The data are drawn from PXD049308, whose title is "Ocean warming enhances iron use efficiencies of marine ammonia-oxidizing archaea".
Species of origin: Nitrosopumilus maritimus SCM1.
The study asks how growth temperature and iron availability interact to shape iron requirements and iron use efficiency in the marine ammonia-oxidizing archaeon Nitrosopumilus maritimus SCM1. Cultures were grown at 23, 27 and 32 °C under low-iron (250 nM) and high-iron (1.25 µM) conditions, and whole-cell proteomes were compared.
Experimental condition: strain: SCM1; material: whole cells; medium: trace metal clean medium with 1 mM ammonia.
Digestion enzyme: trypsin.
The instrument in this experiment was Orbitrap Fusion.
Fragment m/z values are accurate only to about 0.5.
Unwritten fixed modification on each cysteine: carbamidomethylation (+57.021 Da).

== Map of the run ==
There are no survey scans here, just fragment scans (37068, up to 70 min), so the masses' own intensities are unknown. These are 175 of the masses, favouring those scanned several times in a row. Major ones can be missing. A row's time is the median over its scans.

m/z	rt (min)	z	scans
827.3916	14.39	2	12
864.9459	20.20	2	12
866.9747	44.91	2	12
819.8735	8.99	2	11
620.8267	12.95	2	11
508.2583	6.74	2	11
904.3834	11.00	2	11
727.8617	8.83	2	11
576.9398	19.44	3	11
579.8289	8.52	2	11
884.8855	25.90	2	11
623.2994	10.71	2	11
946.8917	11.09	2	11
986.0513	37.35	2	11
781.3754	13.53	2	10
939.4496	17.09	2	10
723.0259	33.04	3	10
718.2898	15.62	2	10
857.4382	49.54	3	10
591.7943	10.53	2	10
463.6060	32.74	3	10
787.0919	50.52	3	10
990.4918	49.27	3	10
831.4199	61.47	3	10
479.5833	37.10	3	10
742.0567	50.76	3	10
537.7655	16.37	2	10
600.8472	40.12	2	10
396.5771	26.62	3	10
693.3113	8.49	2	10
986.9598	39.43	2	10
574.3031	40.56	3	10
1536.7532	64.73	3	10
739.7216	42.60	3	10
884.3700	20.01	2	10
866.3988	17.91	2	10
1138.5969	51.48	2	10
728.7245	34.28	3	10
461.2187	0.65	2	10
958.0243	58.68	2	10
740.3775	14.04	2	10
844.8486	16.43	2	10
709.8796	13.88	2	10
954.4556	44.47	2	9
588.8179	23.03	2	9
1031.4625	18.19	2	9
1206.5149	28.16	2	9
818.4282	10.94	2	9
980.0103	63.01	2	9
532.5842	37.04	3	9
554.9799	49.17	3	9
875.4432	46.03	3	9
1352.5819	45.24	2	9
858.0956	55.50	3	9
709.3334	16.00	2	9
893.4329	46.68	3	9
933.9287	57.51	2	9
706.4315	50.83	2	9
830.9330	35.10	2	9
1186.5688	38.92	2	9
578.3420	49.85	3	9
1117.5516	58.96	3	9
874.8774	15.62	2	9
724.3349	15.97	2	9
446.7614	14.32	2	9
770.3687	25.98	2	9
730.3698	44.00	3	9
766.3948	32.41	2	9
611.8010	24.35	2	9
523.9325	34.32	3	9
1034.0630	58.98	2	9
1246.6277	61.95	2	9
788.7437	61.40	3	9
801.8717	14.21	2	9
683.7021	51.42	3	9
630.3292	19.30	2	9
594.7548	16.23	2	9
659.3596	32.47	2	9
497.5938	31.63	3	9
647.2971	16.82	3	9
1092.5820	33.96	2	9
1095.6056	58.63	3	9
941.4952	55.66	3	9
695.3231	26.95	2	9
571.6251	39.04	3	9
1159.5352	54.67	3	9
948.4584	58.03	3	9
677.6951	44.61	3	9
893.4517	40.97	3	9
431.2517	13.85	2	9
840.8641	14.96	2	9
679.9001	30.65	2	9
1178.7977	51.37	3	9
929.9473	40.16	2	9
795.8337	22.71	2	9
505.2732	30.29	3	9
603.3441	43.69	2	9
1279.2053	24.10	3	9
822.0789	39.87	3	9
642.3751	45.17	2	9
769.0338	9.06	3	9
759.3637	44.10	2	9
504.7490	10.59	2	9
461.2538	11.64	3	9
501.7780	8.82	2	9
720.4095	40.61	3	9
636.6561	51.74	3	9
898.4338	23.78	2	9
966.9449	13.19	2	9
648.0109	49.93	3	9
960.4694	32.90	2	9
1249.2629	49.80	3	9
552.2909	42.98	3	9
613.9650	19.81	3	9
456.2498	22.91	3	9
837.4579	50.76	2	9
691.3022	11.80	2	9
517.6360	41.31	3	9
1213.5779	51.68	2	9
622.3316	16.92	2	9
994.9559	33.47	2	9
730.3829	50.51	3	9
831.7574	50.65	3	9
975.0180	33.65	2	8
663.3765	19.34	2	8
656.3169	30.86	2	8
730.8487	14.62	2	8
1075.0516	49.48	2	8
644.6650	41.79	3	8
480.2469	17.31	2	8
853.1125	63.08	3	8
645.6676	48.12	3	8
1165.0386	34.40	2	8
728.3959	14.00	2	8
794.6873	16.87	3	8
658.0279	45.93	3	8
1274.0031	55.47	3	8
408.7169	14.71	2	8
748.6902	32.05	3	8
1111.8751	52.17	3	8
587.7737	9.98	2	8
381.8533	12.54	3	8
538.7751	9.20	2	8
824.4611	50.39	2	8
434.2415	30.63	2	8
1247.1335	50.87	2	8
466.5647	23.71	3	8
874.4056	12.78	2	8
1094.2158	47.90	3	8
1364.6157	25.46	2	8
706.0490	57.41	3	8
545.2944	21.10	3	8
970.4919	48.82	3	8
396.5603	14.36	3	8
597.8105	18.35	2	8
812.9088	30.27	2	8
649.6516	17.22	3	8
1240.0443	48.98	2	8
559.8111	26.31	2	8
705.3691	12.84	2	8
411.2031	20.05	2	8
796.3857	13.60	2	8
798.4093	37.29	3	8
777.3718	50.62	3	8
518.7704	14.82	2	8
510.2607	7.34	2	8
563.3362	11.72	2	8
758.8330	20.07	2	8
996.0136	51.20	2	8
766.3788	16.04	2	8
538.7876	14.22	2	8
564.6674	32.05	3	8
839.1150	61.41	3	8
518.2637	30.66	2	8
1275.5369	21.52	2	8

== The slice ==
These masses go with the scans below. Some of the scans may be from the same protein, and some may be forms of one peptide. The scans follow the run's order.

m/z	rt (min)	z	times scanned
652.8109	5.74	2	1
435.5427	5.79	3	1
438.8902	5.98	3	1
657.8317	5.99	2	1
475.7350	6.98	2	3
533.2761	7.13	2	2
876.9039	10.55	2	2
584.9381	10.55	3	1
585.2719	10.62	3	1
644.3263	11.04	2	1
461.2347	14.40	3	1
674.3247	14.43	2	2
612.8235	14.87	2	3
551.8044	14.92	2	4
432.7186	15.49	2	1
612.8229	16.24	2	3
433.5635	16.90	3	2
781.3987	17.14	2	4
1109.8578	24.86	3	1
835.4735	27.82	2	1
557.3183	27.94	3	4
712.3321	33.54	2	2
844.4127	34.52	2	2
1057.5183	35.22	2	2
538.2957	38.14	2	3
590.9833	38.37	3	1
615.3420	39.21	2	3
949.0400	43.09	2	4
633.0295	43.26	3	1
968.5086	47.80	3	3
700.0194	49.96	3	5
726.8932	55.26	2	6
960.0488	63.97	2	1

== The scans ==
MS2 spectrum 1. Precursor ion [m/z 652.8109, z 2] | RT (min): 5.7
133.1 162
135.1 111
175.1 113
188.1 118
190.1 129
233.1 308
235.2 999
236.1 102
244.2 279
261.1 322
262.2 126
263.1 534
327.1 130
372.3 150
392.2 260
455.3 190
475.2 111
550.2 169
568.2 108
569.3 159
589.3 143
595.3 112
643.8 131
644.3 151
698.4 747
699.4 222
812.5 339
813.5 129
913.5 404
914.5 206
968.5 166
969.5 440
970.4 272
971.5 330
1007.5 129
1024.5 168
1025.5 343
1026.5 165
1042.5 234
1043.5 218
Rank 1: DFETNPNDKPK
Confidence: 99%
Source protein: Leucine--tRNA ligase (leuS, A9A564)
Peak assignments: {"y2": 244.2, "y3": 372.3, "y6": 698.4, "y7": 812.5, "y8": 913.5, "y9": 1042.5, "y10²⁺": 595.3, "b2": 263.1, "b3": 392.2, "y9-H2O": 1024.5, "y9-NH3": 1025.5, "b4-H2O": 475.2, "b5-H2O": 589.3, "a2": 235.2, "parent-H2O²⁺": 643.8, "y6+i": 699.4, "y7+i": 813.5, "y8+i": 914.5, "y9-NH3+i": 1026.5}

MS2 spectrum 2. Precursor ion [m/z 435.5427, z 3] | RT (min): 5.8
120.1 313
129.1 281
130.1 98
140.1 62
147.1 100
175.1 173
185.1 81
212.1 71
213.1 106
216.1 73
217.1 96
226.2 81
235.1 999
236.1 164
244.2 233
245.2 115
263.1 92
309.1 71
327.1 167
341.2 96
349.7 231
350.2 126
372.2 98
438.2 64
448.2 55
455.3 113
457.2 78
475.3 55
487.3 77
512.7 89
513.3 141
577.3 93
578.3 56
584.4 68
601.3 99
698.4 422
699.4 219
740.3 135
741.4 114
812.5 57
The same neutral mass as scan 1, in a different charge state and at about the same time. The peaks in common include scan 1's b2, y2, y3, y6 and y7.
Rank 1: DFETNPNDKPK
Confidence: 99%
Source protein: Leucine--tRNA ligase (leuS, A9A564)
Peak assignments: {"y1": 147.1, "y2": 244.2, "y3": 372.2, "y4": 487.3, "y5": 601.3, "y6": 698.4, "y6²⁺": 349.7, "y7": 812.5, "y8²⁺": 457.2, "b2": 263.1, "y1-H2O": 129.1, "y2-H2O": 226.2, "y5-NH3": 584.4, "y8-H2O²⁺": 448.2, "y9-H2O²⁺": 512.7, "b4-H2O": 475.3, "a2": 235.1, "immonium F": 120.1, "y6+i": 699.4}

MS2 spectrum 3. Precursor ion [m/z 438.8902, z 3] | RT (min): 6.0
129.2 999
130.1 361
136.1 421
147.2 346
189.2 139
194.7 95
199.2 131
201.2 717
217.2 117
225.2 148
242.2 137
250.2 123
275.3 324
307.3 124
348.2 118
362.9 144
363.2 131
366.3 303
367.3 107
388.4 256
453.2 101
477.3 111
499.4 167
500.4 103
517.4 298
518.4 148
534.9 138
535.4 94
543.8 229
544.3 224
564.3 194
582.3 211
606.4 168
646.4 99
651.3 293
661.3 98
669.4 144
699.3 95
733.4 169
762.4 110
Rank 1: DLHSESEEIKK
Confidence: 99%
Source protein: Leucine--tRNA ligase (leuS, A9A564)
Peak assignments: {"y1": 147.2, "y2": 275.3, "y3": 388.4, "y3²⁺": 194.7, "y4": 517.4, "y5": 646.4, "y6": 733.4, "y9²⁺": 543.8, "y9³⁺": 363.2, "b3": 366.3, "b4": 453.2, "b5": 582.3, "b6": 669.4, "y1-H2O": 129.2, "y4-H2O": 499.4, "b3-H2O": 348.2, "b5-H2O": 564.3, "b6-H2O": 651.3, "a2": 201.2}

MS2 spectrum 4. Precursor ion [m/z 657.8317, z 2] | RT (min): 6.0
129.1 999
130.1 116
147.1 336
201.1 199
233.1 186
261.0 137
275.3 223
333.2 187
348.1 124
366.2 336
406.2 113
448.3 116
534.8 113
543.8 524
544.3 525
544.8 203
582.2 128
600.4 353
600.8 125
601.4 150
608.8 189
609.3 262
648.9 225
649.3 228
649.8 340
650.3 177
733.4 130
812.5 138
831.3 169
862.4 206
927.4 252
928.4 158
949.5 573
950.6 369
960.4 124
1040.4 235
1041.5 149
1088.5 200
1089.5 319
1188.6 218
Same neutral mass as scan 3, at another charge and at about the same time. Shared peaks include that scan's b3, b5, y1, y2, y6 and y9²⁺.
Rank 1: DLHSESEEIKK
Confidence: 99%
Source protein: Leucine--tRNA ligase (leuS, A9A564)
Peak assignments: {"y1": 147.1, "y2": 275.3, "y6": 733.4, "y7": 862.4, "y8": 949.5, "y9²⁺": 543.8, "y10²⁺": 600.4, "b3": 366.2, "b5": 582.2, "b8": 927.4, "b9": 1040.4, "y1-H2O": 129.1, "y9-H2O²⁺": 534.8, "b3-H2O": 348.1, "a2": 201.1, "parent-H2O²⁺": 648.9, "b8+i": 928.4, "y8+i": 950.6, "b9+i": 1041.5}

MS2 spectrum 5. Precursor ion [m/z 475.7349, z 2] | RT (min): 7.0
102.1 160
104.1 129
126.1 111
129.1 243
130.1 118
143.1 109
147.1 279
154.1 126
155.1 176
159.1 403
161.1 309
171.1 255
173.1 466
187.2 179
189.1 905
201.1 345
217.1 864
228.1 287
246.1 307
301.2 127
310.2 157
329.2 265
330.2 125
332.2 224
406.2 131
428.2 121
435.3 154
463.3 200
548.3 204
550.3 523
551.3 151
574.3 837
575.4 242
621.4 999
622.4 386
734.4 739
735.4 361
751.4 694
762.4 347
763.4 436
Rank 1: SEIASMGQK
Confidence: 99%
Source protein: Leucine--tRNA ligase (leuS, A9A564)
Peak assignments: {"y1": 147.1, "y3": 332.2, "y4": 463.3, "y5": 550.3, "y6": 621.4, "y7": 734.4, "b2": 217.1, "b3": 330.2, "y1-H2O": 129.1, "a2": 189.1, "immonium M": 104.1, "y5+i": 551.3, "y6+i": 622.4, "y7+i": 735.4}

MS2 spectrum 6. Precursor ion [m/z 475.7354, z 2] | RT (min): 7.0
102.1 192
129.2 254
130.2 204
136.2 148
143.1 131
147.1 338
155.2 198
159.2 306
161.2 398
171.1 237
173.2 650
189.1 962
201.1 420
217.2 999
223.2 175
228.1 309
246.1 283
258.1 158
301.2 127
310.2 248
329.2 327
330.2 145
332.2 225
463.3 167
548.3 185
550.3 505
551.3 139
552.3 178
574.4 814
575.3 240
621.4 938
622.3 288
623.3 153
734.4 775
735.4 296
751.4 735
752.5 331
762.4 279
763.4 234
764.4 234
Same precursor as scan 5 and at about the same time. Shared peaks include scan 5's b2, b3, y1, y3, y4, y5, y6 and y7.
Rank 1: SEIASMGQK
Confidence: 99%
Source protein: Leucine--tRNA ligase (leuS, A9A564)
Peak assignments: {"y1": 147.1, "y3": 332.2, "y4": 463.3, "y5": 550.3, "y6": 621.4, "y7": 734.4, "b2": 217.2, "b3": 330.2, "y1-H2O": 129.2, "y2-NH3": 258.1, "a2": 189.1, "y5+i": 551.3, "y6+i": 622.3, "y7+i": 735.4}

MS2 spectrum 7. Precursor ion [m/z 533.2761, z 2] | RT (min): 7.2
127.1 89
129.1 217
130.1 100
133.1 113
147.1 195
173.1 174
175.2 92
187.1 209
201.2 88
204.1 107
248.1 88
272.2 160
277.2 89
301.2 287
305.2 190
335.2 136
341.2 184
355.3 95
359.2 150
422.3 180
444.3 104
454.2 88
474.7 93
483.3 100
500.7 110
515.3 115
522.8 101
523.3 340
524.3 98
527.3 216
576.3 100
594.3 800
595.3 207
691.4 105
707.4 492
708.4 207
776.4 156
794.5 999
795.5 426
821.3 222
Rank 1: GDVSLATSTSK
Confidence: 99%
Source protein: Leucine--tRNA ligase (leuS, A9A564)
Peak assignments: {"y1": 147.1, "y3": 335.2, "y4": 422.3, "y5": 523.3, "y6": 594.3, "y7": 707.4, "y8": 794.5, "b2": 173.1, "b3": 272.2, "b4": 359.2, "y1-H2O": 129.1, "y6-H2O": 576.3, "y8-H2O": 776.4, "b4-H2O": 341.2, "b5-H2O": 454.2, "a5": 444.3, "a6": 515.3, "y6+i": 595.3, "y7+i": 708.4, "y8+i": 795.5}

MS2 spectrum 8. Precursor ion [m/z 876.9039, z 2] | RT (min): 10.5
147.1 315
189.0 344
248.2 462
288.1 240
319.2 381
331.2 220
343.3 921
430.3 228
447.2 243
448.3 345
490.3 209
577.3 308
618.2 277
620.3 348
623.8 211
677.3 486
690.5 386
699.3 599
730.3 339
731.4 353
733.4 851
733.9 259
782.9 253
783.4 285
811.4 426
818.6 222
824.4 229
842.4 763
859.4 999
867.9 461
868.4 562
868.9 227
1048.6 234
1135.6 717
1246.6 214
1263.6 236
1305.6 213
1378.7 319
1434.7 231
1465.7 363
Rank 1: MGVSDQSDDKLEEATK
Confidence: 99%
Source protein: Leucine--tRNA ligase (leuS, A9A564)
Peak assignments: {"y1": 147.1, "y2": 248.2, "y3": 319.2, "y4": 448.3, "y5": 577.3, "y6": 690.5, "y7": 818.6, "y9": 1048.6, "y10": 1135.6, "y11": 1263.6, "y12": 1378.7, "y13": 1465.7, "y13²⁺": 733.4, "y14²⁺": 782.9, "y15²⁺": 811.4, "b2": 189.0, "b3": 288.1, "b5": 490.3, "b6": 618.2, "b12": 1305.6, "b13": 1434.7, "y4-H2O": 430.3, "y11-NH3": 1246.6, "a7": 677.3, "y11-H2O²⁺ or y11-NH3²⁺": 623.8, "parent-H2O²⁺": 867.9}

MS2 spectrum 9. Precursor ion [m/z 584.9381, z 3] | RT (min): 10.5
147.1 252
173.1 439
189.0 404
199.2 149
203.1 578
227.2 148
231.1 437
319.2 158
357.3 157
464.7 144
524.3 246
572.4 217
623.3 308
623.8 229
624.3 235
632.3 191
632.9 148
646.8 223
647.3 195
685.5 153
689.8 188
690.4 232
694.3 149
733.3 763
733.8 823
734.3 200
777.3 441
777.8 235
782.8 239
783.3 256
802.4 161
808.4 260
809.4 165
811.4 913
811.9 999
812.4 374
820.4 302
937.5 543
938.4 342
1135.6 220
The same neutral mass as scan 8, in a different charge state and at about the same time. Shared peaks include that scan's b2, y1, y3, y6, y10, y13²⁺, y14²⁺ and y15²⁺.
Rank 1: MGVSDQSDDKLEEATK
Confidence: 99%
Source protein: Leucine--tRNA ligase (leuS, A9A564)
Peak assignments: {"y1": 147.1, "y3": 319.2, "y6": 690.4, "y10": 1135.6, "y11²⁺": 632.3, "y12²⁺": 689.8, "y13²⁺": 733.8, "y14²⁺": 783.3, "y15²⁺": 811.9, "b2": 189.0, "b8": 820.4, "y11-H2O²⁺": 623.3, "b4-H2O": 357.3, "y15-H2O²⁺ or b8-H2O": 802.4}

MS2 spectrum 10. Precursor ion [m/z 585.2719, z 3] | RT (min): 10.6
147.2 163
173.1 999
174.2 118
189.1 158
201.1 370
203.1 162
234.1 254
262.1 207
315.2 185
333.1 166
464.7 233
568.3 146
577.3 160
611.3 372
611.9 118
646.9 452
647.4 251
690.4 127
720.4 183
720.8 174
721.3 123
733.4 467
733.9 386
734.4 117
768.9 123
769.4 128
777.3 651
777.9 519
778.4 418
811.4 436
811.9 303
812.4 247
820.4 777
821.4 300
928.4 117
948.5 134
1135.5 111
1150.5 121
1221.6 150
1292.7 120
Rank 1: MGVSDQSDDKLEEATK isolated at M+1
Confidence: 99%
Source protein: Leucine--tRNA ligase (leuS, A9A564)
Peak assignments: {"y1": 147.2, "y5": 577.3, "y6": 690.4, "y10": 1135.5, "y10²⁺": 568.3, "y13²⁺": 733.4, "y15²⁺": 811.4, "b2": 189.1, "b8": 820.4, "b8+i": 821.4}

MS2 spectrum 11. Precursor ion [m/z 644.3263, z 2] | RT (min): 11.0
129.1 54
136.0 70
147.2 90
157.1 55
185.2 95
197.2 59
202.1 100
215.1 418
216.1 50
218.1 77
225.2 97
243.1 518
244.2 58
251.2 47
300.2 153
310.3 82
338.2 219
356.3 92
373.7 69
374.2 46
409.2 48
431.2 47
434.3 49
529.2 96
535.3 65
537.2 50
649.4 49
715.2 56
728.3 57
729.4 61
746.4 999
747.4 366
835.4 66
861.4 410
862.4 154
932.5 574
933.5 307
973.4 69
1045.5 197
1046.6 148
Rank 1: ELIADPNTTDAK
Confidence: 99%
Source protein: Leucine--tRNA ligase (leuS, A9A564)
Peak assignments: {"y1": 147.2, "y2": 218.1, "y4": 434.3, "y5": 535.3, "y6": 649.4, "y7": 746.4, "y7²⁺": 373.7, "y8": 861.4, "y8²⁺": 431.2, "y9": 932.5, "y10": 1045.5, "b2": 243.1, "b3": 356.3, "y1-H2O": 129.1, "y7-H2O": 728.3, "y7-NH3": 729.4, "b2-H2O": 225.2, "b3-H2O": 338.2, "b4-H2O": 409.2, "a2": 215.1, "y7+i": 747.4, "y8+i": 862.4, "y9+i": 933.5, "y10+i": 1046.6}

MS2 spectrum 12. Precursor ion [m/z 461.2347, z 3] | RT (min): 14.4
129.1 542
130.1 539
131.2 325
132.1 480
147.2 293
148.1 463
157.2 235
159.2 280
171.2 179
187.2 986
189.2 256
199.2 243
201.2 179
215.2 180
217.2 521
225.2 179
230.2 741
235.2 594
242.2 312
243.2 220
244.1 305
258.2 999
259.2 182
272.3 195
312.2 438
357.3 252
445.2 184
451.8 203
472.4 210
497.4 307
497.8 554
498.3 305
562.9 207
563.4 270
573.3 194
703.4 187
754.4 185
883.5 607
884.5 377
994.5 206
Rank 1: AWLQENNHLEK
Confidence: 99%
Source protein: Leucine--tRNA ligase (leuS, A9A564)
Peak assignments: {"y1": 147.2, "y6": 754.4, "y7": 883.5, "y9²⁺": 562.9, "b2": 258.2, "b8²⁺": 497.4, "y1-H2O": 129.1, "y8-NH3": 994.5, "a2": 230.2, "immonium W": 159.2, "y7+i": 884.5}

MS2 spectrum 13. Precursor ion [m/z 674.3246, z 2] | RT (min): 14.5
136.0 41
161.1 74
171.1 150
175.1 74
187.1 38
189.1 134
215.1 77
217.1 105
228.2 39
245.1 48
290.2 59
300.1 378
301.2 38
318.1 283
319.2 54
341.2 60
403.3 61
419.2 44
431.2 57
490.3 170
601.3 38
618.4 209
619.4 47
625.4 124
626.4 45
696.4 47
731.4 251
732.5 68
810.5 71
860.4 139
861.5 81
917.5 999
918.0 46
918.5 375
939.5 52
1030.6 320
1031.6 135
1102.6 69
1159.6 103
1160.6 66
Rank 1: TSEIGELQAEDR
Confidence: 99%
Source protein: Leucine--tRNA ligase (leuS, A9A564)
Peak assignments: {"y1": 175.1, "y3": 419.2, "y4": 490.3, "y5": 618.4, "y6": 731.4, "y7": 860.4, "y8": 917.5, "y9": 1030.6, "y10": 1159.6, "b2": 189.1, "b3": 318.1, "b4": 431.2, "y5-NH3": 601.3, "b2-H2O": 171.1, "b3-H2O": 300.1, "a2": 161.1, "a4": 403.3, "y5+i": 619.4, "y6+i": 732.5, "y7+i": 861.5, "y9+i": 1031.6, "y10+i": 1160.6}

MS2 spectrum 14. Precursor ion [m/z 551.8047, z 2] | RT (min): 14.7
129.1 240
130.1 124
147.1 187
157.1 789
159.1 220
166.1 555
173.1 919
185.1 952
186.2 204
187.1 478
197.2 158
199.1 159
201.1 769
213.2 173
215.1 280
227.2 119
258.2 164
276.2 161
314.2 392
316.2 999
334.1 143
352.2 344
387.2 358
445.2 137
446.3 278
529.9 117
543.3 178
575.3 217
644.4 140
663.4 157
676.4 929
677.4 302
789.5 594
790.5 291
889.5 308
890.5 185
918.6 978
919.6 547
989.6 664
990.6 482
Rank 1: IAEITEAVEK
Confidence: 99%
Source protein: Leucine--tRNA ligase (leuS, A9A564)
Peak assignments: {"y1": 147.1, "y2": 276.2, "y4": 446.3, "y5": 575.3, "y6": 676.4, "y7": 789.5, "y8": 918.6, "y9": 989.6, "b2": 185.1, "b3": 314.2, "y1-H2O": 129.1, "y2-H2O": 258.2, "a2": 157.1, "y6+i": 677.4, "y7+i": 790.5, "y8+i": 919.6, "y9+i": 990.6}

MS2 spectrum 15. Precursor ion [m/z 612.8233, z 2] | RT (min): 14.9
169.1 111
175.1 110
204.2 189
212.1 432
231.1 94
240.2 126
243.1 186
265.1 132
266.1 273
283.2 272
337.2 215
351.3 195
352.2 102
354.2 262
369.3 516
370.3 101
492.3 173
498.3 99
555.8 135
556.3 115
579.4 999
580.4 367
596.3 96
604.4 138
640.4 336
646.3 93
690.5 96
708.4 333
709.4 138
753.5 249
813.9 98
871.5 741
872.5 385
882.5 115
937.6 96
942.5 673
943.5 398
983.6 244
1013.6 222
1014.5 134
Rank 1: NPAAYEPIPPR
Confidence: 99%
Source protein: Pyruvate carboxyltransferase (Nmar_1293, A9A1L0)
Peak assignments: {"y1": 175.1, "y3": 369.3, "y5": 579.4, "y6": 708.4, "y7": 871.5, "y8": 942.5, "y9": 1013.6, "y10²⁺": 555.8, "b2": 212.1, "b3": 283.2, "b4": 354.2, "b6": 646.3, "y3-H2O": 351.3, "y9-H2O²⁺": 498.3, "b3-H2O": 265.1, "b3-NH3": 266.1, "b4-NH3": 337.2, "y3+i": 370.3, "y5+i": 580.4, "y6+i": 709.4, "y7+i": 872.5, "y8+i": 943.5, "y9+i": 1014.5}

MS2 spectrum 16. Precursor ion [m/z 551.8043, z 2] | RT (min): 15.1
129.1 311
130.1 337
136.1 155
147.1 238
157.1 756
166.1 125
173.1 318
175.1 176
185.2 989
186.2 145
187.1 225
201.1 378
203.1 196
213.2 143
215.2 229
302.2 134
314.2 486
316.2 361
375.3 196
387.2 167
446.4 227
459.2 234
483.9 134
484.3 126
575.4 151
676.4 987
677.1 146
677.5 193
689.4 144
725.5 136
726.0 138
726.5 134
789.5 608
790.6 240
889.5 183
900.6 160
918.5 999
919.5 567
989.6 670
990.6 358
Same precursor as scan 14 and at about the same time. Shared peaks include scan 14's b3, y1, y4, y5, y6, y7, y8 and y9.
Rank 1: IAEITEAVEK
Confidence: 99%
Source protein: Leucine--tRNA ligase (leuS, A9A564)
Peak assignments: {"y1": 147.1, "y3": 375.3, "y4": 446.4, "y5": 575.4, "y6": 676.4, "y7": 789.5, "y8": 918.5, "y9": 989.6, "b2": 185.2, "b3": 314.2, "y1-H2O": 129.1, "y1-NH3": 130.1, "y8-H2O": 900.6, "a2": 157.1, "y7+i": 790.6, "y8+i": 919.5, "y9+i": 990.6}

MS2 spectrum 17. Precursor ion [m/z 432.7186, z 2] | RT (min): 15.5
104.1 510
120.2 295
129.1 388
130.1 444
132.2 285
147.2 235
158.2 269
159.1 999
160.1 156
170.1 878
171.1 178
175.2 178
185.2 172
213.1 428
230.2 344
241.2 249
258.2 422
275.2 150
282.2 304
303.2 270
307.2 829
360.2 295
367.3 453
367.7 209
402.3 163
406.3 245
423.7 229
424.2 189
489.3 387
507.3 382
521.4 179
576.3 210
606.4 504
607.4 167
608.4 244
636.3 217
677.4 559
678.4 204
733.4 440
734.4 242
Rank 1: MPDFVQK
Confidence: 99%
Source protein: Leucine--tRNA ligase (leuS, A9A564)
Peak assignments: {"y1": 147.2, "y2": 275.2, "y4": 521.4, "y5": 636.3, "y6": 733.4, "y6²⁺": 367.3, "y1-H2O": 129.1, "parent-H2O²⁺": 423.7, "immonium F": 120.2, "y6+i": 734.4}

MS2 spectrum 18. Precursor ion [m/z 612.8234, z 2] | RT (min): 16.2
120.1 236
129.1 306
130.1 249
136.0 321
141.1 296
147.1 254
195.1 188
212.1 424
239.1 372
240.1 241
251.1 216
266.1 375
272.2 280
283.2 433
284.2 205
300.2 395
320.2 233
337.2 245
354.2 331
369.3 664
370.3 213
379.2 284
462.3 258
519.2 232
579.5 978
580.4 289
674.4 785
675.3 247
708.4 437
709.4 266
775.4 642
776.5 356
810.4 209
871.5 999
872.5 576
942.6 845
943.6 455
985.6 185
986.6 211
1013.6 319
The same precursor as scan 15. Recurring here: scan 15's b3, b4, y3, y5, y6, y7, y8 and y9.
Rank 1: NPAAYEPIPPR
Confidence: 99%
Source protein: Pyruvate carboxyltransferase (Nmar_1293, A9A1L0)
Peak assignments: {"y2": 272.2, "y3": 369.3, "y5": 579.5, "y6": 708.4, "y7": 871.5, "y8": 942.6, "y9": 1013.6, "b2": 212.1, "b3": 283.2, "b4": 354.2, "b2-NH3": 195.1, "b3-NH3": 266.1, "b4-NH3": 337.2, "immonium Y": 136.0, "y3+i": 370.3, "y5+i": 580.4, "y7+i": 872.5, "y8+i": 943.6}

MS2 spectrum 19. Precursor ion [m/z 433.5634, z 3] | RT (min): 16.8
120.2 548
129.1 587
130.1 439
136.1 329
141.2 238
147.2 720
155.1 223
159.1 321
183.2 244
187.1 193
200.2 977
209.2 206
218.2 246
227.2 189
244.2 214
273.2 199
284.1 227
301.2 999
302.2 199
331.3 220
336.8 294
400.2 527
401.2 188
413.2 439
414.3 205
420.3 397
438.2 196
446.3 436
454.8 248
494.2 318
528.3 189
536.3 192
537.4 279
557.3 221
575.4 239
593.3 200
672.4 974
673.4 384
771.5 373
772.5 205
Rank 1: NIYHVPEDAIK
Confidence: 99%
Source protein: Leucine--tRNA ligase (leuS, A9A564)
Peak assignments: {"y1": 147.2, "y3": 331.3, "y4": 446.3, "y5": 575.4, "y6": 672.4, "y6²⁺": 336.8, "y7": 771.5, "y8²⁺": 454.8, "y9²⁺": 536.3, "y10²⁺": 593.3, "b4": 528.3, "y1-H2O": 129.1, "y5-H2O": 557.3, "a2": 200.2, "immonium Y": 136.1, "y6+i": 673.4, "y7+i": 772.5}

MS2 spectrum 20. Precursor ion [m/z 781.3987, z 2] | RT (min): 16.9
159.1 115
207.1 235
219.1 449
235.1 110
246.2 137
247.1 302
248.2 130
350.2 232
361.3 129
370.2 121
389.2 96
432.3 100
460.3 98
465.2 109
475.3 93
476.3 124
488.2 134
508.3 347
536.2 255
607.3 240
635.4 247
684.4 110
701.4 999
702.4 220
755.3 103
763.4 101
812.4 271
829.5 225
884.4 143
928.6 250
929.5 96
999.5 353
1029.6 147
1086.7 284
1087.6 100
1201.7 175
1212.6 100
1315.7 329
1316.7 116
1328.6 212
Rank 1: FVNDGTVQPENLTK
Confidence: 99%
Source protein: Leucine--tRNA ligase (leuS, A9A564)
Peak assignments: {"y2": 248.2, "y4": 475.3, "y6": 701.4, "y7": 829.5, "y8": 928.6, "y9": 1029.6, "y10": 1086.7, "y11": 1201.7, "y12": 1315.7, "b2": 247.1, "b4": 476.3, "y6-NH3": 684.4, "y7-NH3": 812.4, "a2": 219.1, "b3 or y3": 361.3, "y6+i": 702.4, "y8+i": 929.5, "y12+i": 1316.7}

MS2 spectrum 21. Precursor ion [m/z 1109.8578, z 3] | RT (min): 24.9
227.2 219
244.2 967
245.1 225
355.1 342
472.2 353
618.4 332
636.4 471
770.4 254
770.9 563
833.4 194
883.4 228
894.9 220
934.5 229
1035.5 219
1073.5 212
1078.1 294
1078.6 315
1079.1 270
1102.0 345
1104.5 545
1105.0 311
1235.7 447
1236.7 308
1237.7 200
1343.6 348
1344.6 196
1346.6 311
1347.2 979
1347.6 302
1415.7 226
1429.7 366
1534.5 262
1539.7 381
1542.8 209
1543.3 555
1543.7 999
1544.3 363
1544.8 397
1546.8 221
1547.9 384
Rank 1: IIQGSHPVGWCPVDQNPVSQHDTMGDVEPK
Confidence: 90%
Source protein: Leucine--tRNA ligase (leuS, A9A564)
Peak assignments: {"y2": 244.2, "y4": 472.2, "y12": 1343.6, "y14": 1539.7, "y14²⁺": 770.4, "y24²⁺": 1346.6, "b2": 227.2, "b3": 355.1, "b6": 636.4, "b11": 1235.7, "b14": 1546.8, "b16²⁺": 894.9, "b28²⁺": 1542.8, "b17-H2O²⁺": 934.5, "b28-NH3²⁺": 1534.5, "b11²⁺ or b6-H2O": 618.4, "b11+i": 1236.7, "y12+i": 1344.6}

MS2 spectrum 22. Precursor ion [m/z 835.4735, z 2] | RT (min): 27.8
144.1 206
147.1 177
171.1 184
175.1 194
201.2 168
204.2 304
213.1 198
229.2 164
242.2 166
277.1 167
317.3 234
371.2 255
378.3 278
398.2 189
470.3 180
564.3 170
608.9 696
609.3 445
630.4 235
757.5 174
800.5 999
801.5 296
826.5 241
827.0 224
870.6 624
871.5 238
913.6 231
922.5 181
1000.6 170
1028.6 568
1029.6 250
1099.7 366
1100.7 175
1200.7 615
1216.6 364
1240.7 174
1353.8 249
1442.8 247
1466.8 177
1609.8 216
Rank 1: KVEITGEIPGSEIIGK
Confidence: 99%
Source protein: Leucine--tRNA ligase (leuS, A9A564)
Peak assignments: {"y1": 147.1, "y2": 204.2, "y3": 317.3, "y8": 800.5, "y9": 913.6, "y11": 1099.7, "y12": 1200.7, "y14": 1442.8, "b4": 470.3, "b7": 757.5, "b8": 870.6, "b12": 1240.7, "b13": 1353.8, "b14": 1466.8, "parent-H2O²⁺": 826.5, "y8+i": 801.5, "b8+i": 871.5, "y11+i": 1100.7}

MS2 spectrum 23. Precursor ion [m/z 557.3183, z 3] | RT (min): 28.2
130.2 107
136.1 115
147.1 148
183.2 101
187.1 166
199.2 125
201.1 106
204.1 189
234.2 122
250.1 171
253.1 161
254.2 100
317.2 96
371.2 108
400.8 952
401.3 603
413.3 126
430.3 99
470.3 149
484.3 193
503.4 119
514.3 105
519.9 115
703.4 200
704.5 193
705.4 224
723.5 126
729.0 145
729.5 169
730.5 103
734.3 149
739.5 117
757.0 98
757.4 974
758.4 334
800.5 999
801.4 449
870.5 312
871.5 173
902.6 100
Same neutral mass as scan 22, in a different charge state and at about the same time. Recurring here: that scan's b4, b7, b8, y1, y2, y3 and y8.
Rank 1: KVEITGEIPGSEIIGK
Confidence: 99%
Source protein: Leucine--tRNA ligase (leuS, A9A564)
Peak assignments: {"y1": 147.1, "y2": 204.1, "y3": 317.2, "y4": 430.3, "y7": 703.4, "y8": 800.5, "y8²⁺": 400.8, "b4": 470.3, "b7": 757.4, "b8": 870.5, "b9²⁺": 484.3, "y2-NH3": 187.1, "y4-NH3": 413.3, "b7-H2O": 739.5, "b7+i": 758.4, "y8+i": 801.4, "b8+i": 871.5}

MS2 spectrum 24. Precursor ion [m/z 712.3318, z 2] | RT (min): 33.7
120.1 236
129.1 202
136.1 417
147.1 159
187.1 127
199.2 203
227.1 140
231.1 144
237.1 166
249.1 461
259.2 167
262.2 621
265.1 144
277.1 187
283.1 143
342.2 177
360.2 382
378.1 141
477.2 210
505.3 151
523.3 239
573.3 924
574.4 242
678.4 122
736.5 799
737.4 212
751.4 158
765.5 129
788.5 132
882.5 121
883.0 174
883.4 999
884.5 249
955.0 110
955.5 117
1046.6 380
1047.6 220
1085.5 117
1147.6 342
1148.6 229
Rank 1: EFTYFYPVDSR
Confidence: 99%
Source protein: Leucine--tRNA ligase (leuS, A9A564)
Peak assignments: {"y2": 262.2, "y5": 573.3, "y6": 736.5, "y7": 883.4, "y8": 1046.6, "y9": 1147.6, "b2": 277.1, "b3": 378.1, "b2-H2O": 259.2, "b3-H2O": 360.2, "b4-H2O": 523.3, "a2": 249.1, "immonium F": 120.1, "immonium Y": 136.1, "y5+i": 574.4, "y6+i": 737.4, "y7+i": 884.5, "y9+i": 1148.6}

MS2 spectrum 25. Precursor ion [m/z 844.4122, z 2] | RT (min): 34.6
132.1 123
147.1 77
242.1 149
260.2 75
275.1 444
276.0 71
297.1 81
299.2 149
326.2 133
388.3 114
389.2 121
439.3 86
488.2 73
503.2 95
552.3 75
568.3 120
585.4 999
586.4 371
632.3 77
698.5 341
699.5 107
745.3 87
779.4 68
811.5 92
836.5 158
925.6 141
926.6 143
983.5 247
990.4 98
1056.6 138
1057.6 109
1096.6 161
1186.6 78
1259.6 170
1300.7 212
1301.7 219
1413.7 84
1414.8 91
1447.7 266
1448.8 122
Rank 1: NCLDEMNILPNNIK
Confidence: 99%
Source protein: Leucine--tRNA ligase (leuS, A9A564)
Peak assignments: {"y1": 147.1, "y2": 260.2, "y4": 488.2, "y5": 585.4, "y6": 698.5, "y7": 811.5, "y8": 925.6, "y9": 1056.6, "y11": 1300.7, "y12": 1413.7, "b2": 275.1, "b3": 388.3, "b4": 503.2, "b5": 632.3, "b8": 990.4, "y2-H2O": 242.1, "y5-NH3": 568.3, "b6-H2O": 745.3, "y5+i": 586.4, "y6+i": 699.5, "y9+i": 1057.6, "y12+i": 1414.8}

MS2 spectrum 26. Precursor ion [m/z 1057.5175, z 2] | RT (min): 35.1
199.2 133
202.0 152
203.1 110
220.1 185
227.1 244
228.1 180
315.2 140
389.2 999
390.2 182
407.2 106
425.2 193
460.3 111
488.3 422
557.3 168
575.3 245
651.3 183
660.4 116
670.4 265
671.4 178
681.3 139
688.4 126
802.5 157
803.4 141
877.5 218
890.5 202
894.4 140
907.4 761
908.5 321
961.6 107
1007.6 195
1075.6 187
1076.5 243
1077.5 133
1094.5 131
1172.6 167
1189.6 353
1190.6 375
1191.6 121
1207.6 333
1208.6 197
Rank 1: TGAAYLM(ox)SLLGLDKDDESAK
Confidence: 60%
Alternative assignments: something else [40%]
Source protein: Pyruvate carboxyltransferase (Nmar_1293, A9A1L0), if the peptide is right
Peak assignments: {"y8": 907.4, "y11": 1190.6, "b11": 1094.5, "b12": 1207.6, "y11-H2O": 1172.6, "b11-H2O": 1076.5, "b12-H2O": 1189.6, "a3": 202.0, "y8+i": 908.5, "y11+i": 1191.6, "b12+i": 1208.6}

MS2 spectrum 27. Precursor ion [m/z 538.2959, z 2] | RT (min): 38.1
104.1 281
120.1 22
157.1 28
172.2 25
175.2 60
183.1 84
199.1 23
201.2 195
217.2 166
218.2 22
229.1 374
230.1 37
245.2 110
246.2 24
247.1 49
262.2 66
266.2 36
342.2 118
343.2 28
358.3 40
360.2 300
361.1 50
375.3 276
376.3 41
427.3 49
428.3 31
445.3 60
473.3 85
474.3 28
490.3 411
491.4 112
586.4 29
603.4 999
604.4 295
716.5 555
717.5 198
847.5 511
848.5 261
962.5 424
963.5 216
Rank 1: LDMLLDLSR
Confidence: 99%
Source protein: Pyruvate carboxyltransferase (Nmar_1293, A9A1L0)
Peak assignments: {"y1": 175.2, "y2": 262.2, "y3": 375.3, "y4": 490.3, "y5": 603.4, "y6": 716.5, "y7": 847.5, "y8": 962.5, "b2": 229.1, "b3": 360.2, "b4": 473.3, "y1-H2O": 157.1, "y2-NH3": 245.2, "y3-NH3": 358.3, "b3-H2O": 342.2, "a2": 201.2, "a4": 445.3, "immonium M": 104.1, "b3+i": 361.1, "y3+i": 376.3, "b4+i": 474.3, "y4+i": 491.4, "y5+i": 604.4, "y6+i": 717.5, "y7+i": 848.5, "y8+i": 963.5}

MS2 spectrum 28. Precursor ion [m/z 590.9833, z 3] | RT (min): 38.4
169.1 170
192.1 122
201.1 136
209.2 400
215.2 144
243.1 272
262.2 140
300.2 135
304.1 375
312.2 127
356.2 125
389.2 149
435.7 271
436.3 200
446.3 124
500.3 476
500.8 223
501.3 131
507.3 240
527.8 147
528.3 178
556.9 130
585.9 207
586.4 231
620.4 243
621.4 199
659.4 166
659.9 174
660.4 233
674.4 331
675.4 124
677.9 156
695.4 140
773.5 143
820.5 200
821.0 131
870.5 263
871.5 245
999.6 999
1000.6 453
Rank 1: MGDLIEIPLEDRLEK
Confidence: 99%
Source protein: Pyruvate carboxyltransferase (Nmar_1293, A9A1L0)
Peak assignments: {"y3": 389.2, "y5": 660.4, "y8": 999.6, "y8²⁺": 500.3, "y11²⁺": 677.9, "y14²⁺": 820.5, "b3": 304.1, "b4²⁺": 209.2, "b6": 659.4, "y4-NH3 or y13³⁺": 528.3, "y8+i": 1000.6}

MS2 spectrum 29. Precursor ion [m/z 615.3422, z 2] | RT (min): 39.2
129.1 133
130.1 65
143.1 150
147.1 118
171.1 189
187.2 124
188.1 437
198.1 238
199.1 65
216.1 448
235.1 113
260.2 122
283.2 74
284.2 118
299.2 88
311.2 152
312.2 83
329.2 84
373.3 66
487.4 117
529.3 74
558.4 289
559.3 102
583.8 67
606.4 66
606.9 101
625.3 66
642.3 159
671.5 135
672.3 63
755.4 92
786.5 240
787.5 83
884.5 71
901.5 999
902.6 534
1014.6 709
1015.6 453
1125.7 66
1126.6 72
Rank 1: NTIDDIANIIK
Confidence: 99%
Source protein: Leucine--tRNA ligase (leuS, A9A564)
Peak assignments: {"y1": 147.1, "y2": 260.2, "y3": 373.3, "y4": 487.4, "y5": 558.4, "y6": 671.5, "y7": 786.5, "y8": 901.5, "y9": 1014.6, "b2": 216.1, "b3": 329.2, "b5": 559.3, "b6": 672.3, "y1-H2O": 129.1, "y8-NH3": 884.5, "b2-H2O": 198.1, "b3-H2O": 311.2, "a2": 188.1, "parent-H2O²⁺": 606.4, "y7+i": 787.5, "y8+i": 902.6, "y9+i": 1015.6}

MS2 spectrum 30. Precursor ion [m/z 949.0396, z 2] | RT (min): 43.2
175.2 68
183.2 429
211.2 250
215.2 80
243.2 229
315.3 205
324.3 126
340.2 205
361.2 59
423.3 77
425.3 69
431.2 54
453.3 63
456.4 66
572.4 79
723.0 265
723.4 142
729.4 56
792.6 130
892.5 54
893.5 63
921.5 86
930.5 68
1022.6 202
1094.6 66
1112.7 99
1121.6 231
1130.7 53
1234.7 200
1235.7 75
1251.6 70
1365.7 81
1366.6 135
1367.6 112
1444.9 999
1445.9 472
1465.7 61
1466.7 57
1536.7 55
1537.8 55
Rank 1: LEPIPIIVTEGYGSIPAK
Confidence: 99%
Source protein: Leucine--tRNA ligase (leuS, A9A564)
Peak assignments: {"y3": 315.3, "y6": 572.4, "y8": 792.6, "y9": 921.5, "y10": 1022.6, "y11": 1121.6, "y12": 1234.7, "y14": 1444.9, "y14²⁺": 723.0, "y17²⁺": 892.5, "b2": 243.2, "b3": 340.2, "b4": 453.3, "a2": 215.2, "a4": 425.3, "y12+i": 1235.7, "y14+i": 1445.9}

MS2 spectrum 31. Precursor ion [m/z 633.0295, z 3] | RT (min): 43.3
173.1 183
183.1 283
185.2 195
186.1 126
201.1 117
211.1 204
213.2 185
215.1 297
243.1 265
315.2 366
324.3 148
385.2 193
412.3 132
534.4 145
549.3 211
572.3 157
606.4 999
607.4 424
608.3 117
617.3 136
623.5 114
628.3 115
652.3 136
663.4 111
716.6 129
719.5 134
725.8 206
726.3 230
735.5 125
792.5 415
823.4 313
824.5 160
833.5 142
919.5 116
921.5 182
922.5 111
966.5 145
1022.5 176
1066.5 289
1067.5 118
Same neutral mass as scan 30, in a different charge state and at about the same time. The peaks in common include scan 30's b2, y3, y6, y8, y9 and y10.
Rank 1: LEPIPIIVTEGYGSIPAK
Confidence: 99%
Source protein: Leucine--tRNA ligase (leuS, A9A564)
Peak assignments: {"y3": 315.2, "y6": 572.3, "y8": 792.5, "y9": 921.5, "y10": 1022.5, "b2": 243.1, "y2-NH3": 201.1, "a2": 215.1, "b6 or b12²⁺": 663.4, "y7 or b14²⁺": 735.5, "y9+i": 922.5}

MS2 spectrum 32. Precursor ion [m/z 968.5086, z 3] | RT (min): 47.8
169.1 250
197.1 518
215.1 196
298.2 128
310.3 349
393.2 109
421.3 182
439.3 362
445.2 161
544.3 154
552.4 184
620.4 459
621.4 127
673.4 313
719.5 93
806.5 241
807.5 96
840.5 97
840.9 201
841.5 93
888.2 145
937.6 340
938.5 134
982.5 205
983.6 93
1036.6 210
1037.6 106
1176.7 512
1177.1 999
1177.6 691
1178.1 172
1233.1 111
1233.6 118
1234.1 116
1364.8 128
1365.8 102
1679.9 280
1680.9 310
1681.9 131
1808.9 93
Rank 1: EIPVLPAEFVEPSMGTGLVMSVPAHAPK
Confidence: 90%
Source protein: Leucine--tRNA ligase (leuS, A9A564)
Peak assignments: {"y6": 620.4, "y7": 719.5, "y8": 806.5, "y9": 937.6, "y10": 1036.6, "y14": 1364.8, "y17": 1679.9, "y18": 1808.9, "y23²⁺": 1176.7, "y24²⁺": 1233.6, "y26³⁺": 888.2, "b4": 439.3, "b5": 552.4, "y3-NH3": 298.2, "b4-H2O": 421.3, "a2": 215.1, "y17²⁺ or b16-H2O²⁺": 840.5, "y6+i": 621.4, "y8+i": 807.5, "y9+i": 938.5, "y10+i": 1037.6, "y14+i": 1365.8, "y17+i": 1680.9}

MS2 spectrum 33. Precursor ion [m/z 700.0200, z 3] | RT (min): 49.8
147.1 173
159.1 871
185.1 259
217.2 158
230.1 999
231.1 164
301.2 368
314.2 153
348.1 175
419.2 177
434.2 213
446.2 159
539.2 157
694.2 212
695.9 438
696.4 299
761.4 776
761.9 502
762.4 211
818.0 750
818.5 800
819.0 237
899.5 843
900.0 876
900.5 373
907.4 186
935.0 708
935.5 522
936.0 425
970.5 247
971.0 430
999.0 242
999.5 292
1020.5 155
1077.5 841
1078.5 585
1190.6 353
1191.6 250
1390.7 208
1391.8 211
Rank 1: TGAAYLMSLLGLDKDDESAK
Confidence: 99%
Source protein: Pyruvate carboxyltransferase (Nmar_1293, A9A1L0)
Peak assignments: {"y1": 147.1, "y4": 434.2, "y8": 907.4, "y9": 1020.5, "y10": 1077.5, "y10²⁺": 539.2, "y11": 1190.6, "y13": 1390.7, "y13²⁺": 695.9, "y14²⁺": 761.4, "y15²⁺": 818.0, "y16²⁺": 899.5, "y17²⁺": 935.0, "y18²⁺": 971.0, "y19²⁺": 999.5, "b2": 159.1, "b3": 230.1, "b4": 301.2, "b5-H2O": 446.2, "parent-H2O³⁺": 694.2, "y13+i": 1391.8}

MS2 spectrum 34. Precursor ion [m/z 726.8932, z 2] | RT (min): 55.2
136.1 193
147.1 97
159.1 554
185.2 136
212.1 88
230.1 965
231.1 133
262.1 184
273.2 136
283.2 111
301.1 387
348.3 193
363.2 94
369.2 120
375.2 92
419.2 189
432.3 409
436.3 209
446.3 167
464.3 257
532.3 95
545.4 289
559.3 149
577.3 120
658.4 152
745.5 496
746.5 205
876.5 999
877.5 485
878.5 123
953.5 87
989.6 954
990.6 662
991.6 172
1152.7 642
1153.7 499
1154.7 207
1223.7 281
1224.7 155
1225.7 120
Compared with scan 33, this peptide measures about 645.27 Da lighter. Recurring here: that scan's b2, b3, b4 and y1. Shifted by that mass: that scan's y8 to 262.1 (y2 here), y9 to 375.2 (y3 here), y10 to 432.3 (y4 here), y11 to 545.4 (y5 here), y13 to 745.5 (y7 here).
Rank 1: TGAAYLMSLLGLDK
Confidence: 99%
Source protein: Pyruvate carboxyltransferase (Nmar_1293, A9A1L0)
Peak assignments: {"y1": 147.1, "y2": 262.1, "y3": 375.2, "y4": 432.3, "y5": 545.4, "y6": 658.4, "y7": 745.5, "y8": 876.5, "y9": 989.6, "y10": 1152.7, "y11": 1223.7, "b2": 159.1, "b3": 230.1, "b4": 301.1, "b5": 464.3, "b6": 577.3, "b3-H2O": 212.1, "b4-H2O": 283.2, "b5-H2O": 446.3, "b6-H2O": 559.3, "a4": 273.2, "a5": 436.3, "immonium Y": 136.1, "y7+i": 746.5, "y8+i": 877.5, "y9+i": 990.6, "y10+i": 1153.7, "y11+i": 1224.7}

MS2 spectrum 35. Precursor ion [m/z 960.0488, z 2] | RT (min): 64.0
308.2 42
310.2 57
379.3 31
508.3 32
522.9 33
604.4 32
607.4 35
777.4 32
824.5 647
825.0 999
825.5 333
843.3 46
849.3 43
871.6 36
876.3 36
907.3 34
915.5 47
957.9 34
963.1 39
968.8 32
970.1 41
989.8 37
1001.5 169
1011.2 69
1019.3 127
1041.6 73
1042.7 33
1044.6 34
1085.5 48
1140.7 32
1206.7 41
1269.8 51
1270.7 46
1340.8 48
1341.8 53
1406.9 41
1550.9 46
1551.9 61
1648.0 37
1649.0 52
Rank 1: TGIPPLAEVAVALTYLYK
Confidence: 99%
Source protein: Pyruvate carboxyltransferase (Nmar_1293, A9A1L0)
Peak assignments: {"y2": 310.2, "y7": 871.6, "y9": 1041.6, "y10": 1140.7, "y11": 1269.8, "y12": 1340.8, "y14": 1550.9, "y15": 1648.0, "y15²⁺": 824.5, "y9+i": 1042.7, "y11+i": 1270.7}

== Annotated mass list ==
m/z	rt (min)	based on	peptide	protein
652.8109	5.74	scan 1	DFETNPNDKPK	leuS
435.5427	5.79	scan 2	DFETNPNDKPK	leuS
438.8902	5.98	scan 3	DLHSESEEIKK	leuS
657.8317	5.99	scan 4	DLHSESEEIKK	leuS
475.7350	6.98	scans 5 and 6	SEIASMGQK	leuS
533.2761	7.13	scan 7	GDVSLATSTSK	leuS
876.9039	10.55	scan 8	MGVSDQSDDKLEEATK	leuS
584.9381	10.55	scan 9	MGVSDQSDDKLEEATK	leuS
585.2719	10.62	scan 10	MGVSDQSDDKLEEATK isolated at M+1	leuS
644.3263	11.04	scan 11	ELIADPNTTDAK	leuS
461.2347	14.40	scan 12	AWLQENNHLEK	leuS
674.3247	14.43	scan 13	TSEIGELQAEDR	leuS
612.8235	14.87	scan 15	NPAAYEPIPPR	Pyruvate carboxyltransferase (A9A1L0)
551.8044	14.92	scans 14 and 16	IAEITEAVEK	leuS
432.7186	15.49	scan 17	MPDFVQK	leuS
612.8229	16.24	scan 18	NPAAYEPIPPR	Pyruvate carboxyltransferase (A9A1L0)
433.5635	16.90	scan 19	NIYHVPEDAIK	leuS
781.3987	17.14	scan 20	FVNDGTVQPENLTK	leuS
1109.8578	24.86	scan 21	IIQGSHPVGWCPVDQNPVSQHDTMGDVEPK	leuS
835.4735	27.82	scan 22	KVEITGEIPGSEIIGK	leuS
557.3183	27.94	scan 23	KVEITGEIPGSEIIGK	leuS
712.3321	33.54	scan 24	EFTYFYPVDSR	leuS
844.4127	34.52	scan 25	NCLDEMNILPNNIK	leuS
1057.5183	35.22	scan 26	TGAAYLM(ox)SLLGLDKDDESAK (uncertain)	Pyruvate carboxyltransferase (A9A1L0), if the peptide is right
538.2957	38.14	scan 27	LDMLLDLSR	Pyruvate carboxyltransferase (A9A1L0)
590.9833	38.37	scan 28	MGDLIEIPLEDRLEK	Pyruvate carboxyltransferase (A9A1L0)
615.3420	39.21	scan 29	NTIDDIANIIK	leuS
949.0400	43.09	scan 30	LEPIPIIVTEGYGSIPAK	leuS
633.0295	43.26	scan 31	LEPIPIIVTEGYGSIPAK	leuS
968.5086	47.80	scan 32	EIPVLPAEFVEPSMGTGLVMSVPAHAPK	leuS
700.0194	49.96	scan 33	TGAAYLMSLLGLDKDDESAK	Pyruvate carboxyltransferase (A9A1L0)
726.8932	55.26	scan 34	TGAAYLMSLLGLDK	Pyruvate carboxyltransferase (A9A1L0)
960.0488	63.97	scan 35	TGIPPLAEVAVALTYLYK	Pyruvate carboxyltransferase (A9A1L0)

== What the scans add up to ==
- Scans 1, 2, 3, 4, 5, 6, 7, 8, 9, 10, 11, 12, 13, 14, 16, 17, 19, 20, 21, 22, 23, 24, 25, 29, 30, 31 and 32: 19 peptides of Leucine--tRNA ligase (leuS, A9A564). These scans cover residues 21-31, 103-113, 170-199, 266-281, 290-317, 336-353, 359-374, 407-417, 458-471, 522-535, 546-556, 568-578, 684-695, 705-714, 809-819, 862-873, 875-881, 885-895 and 911-919 of its 955 residues.
- Scans 15, 18, 27, 28, 33, 34 and 35: 6 peptides of Pyruvate carboxyltransferase (Nmar_1293, A9A1L0). These scans cover residues 249-266, 273-281, 317-327, 344-363 and 374-388 of its 393 residues. Scan 26 may belong here too.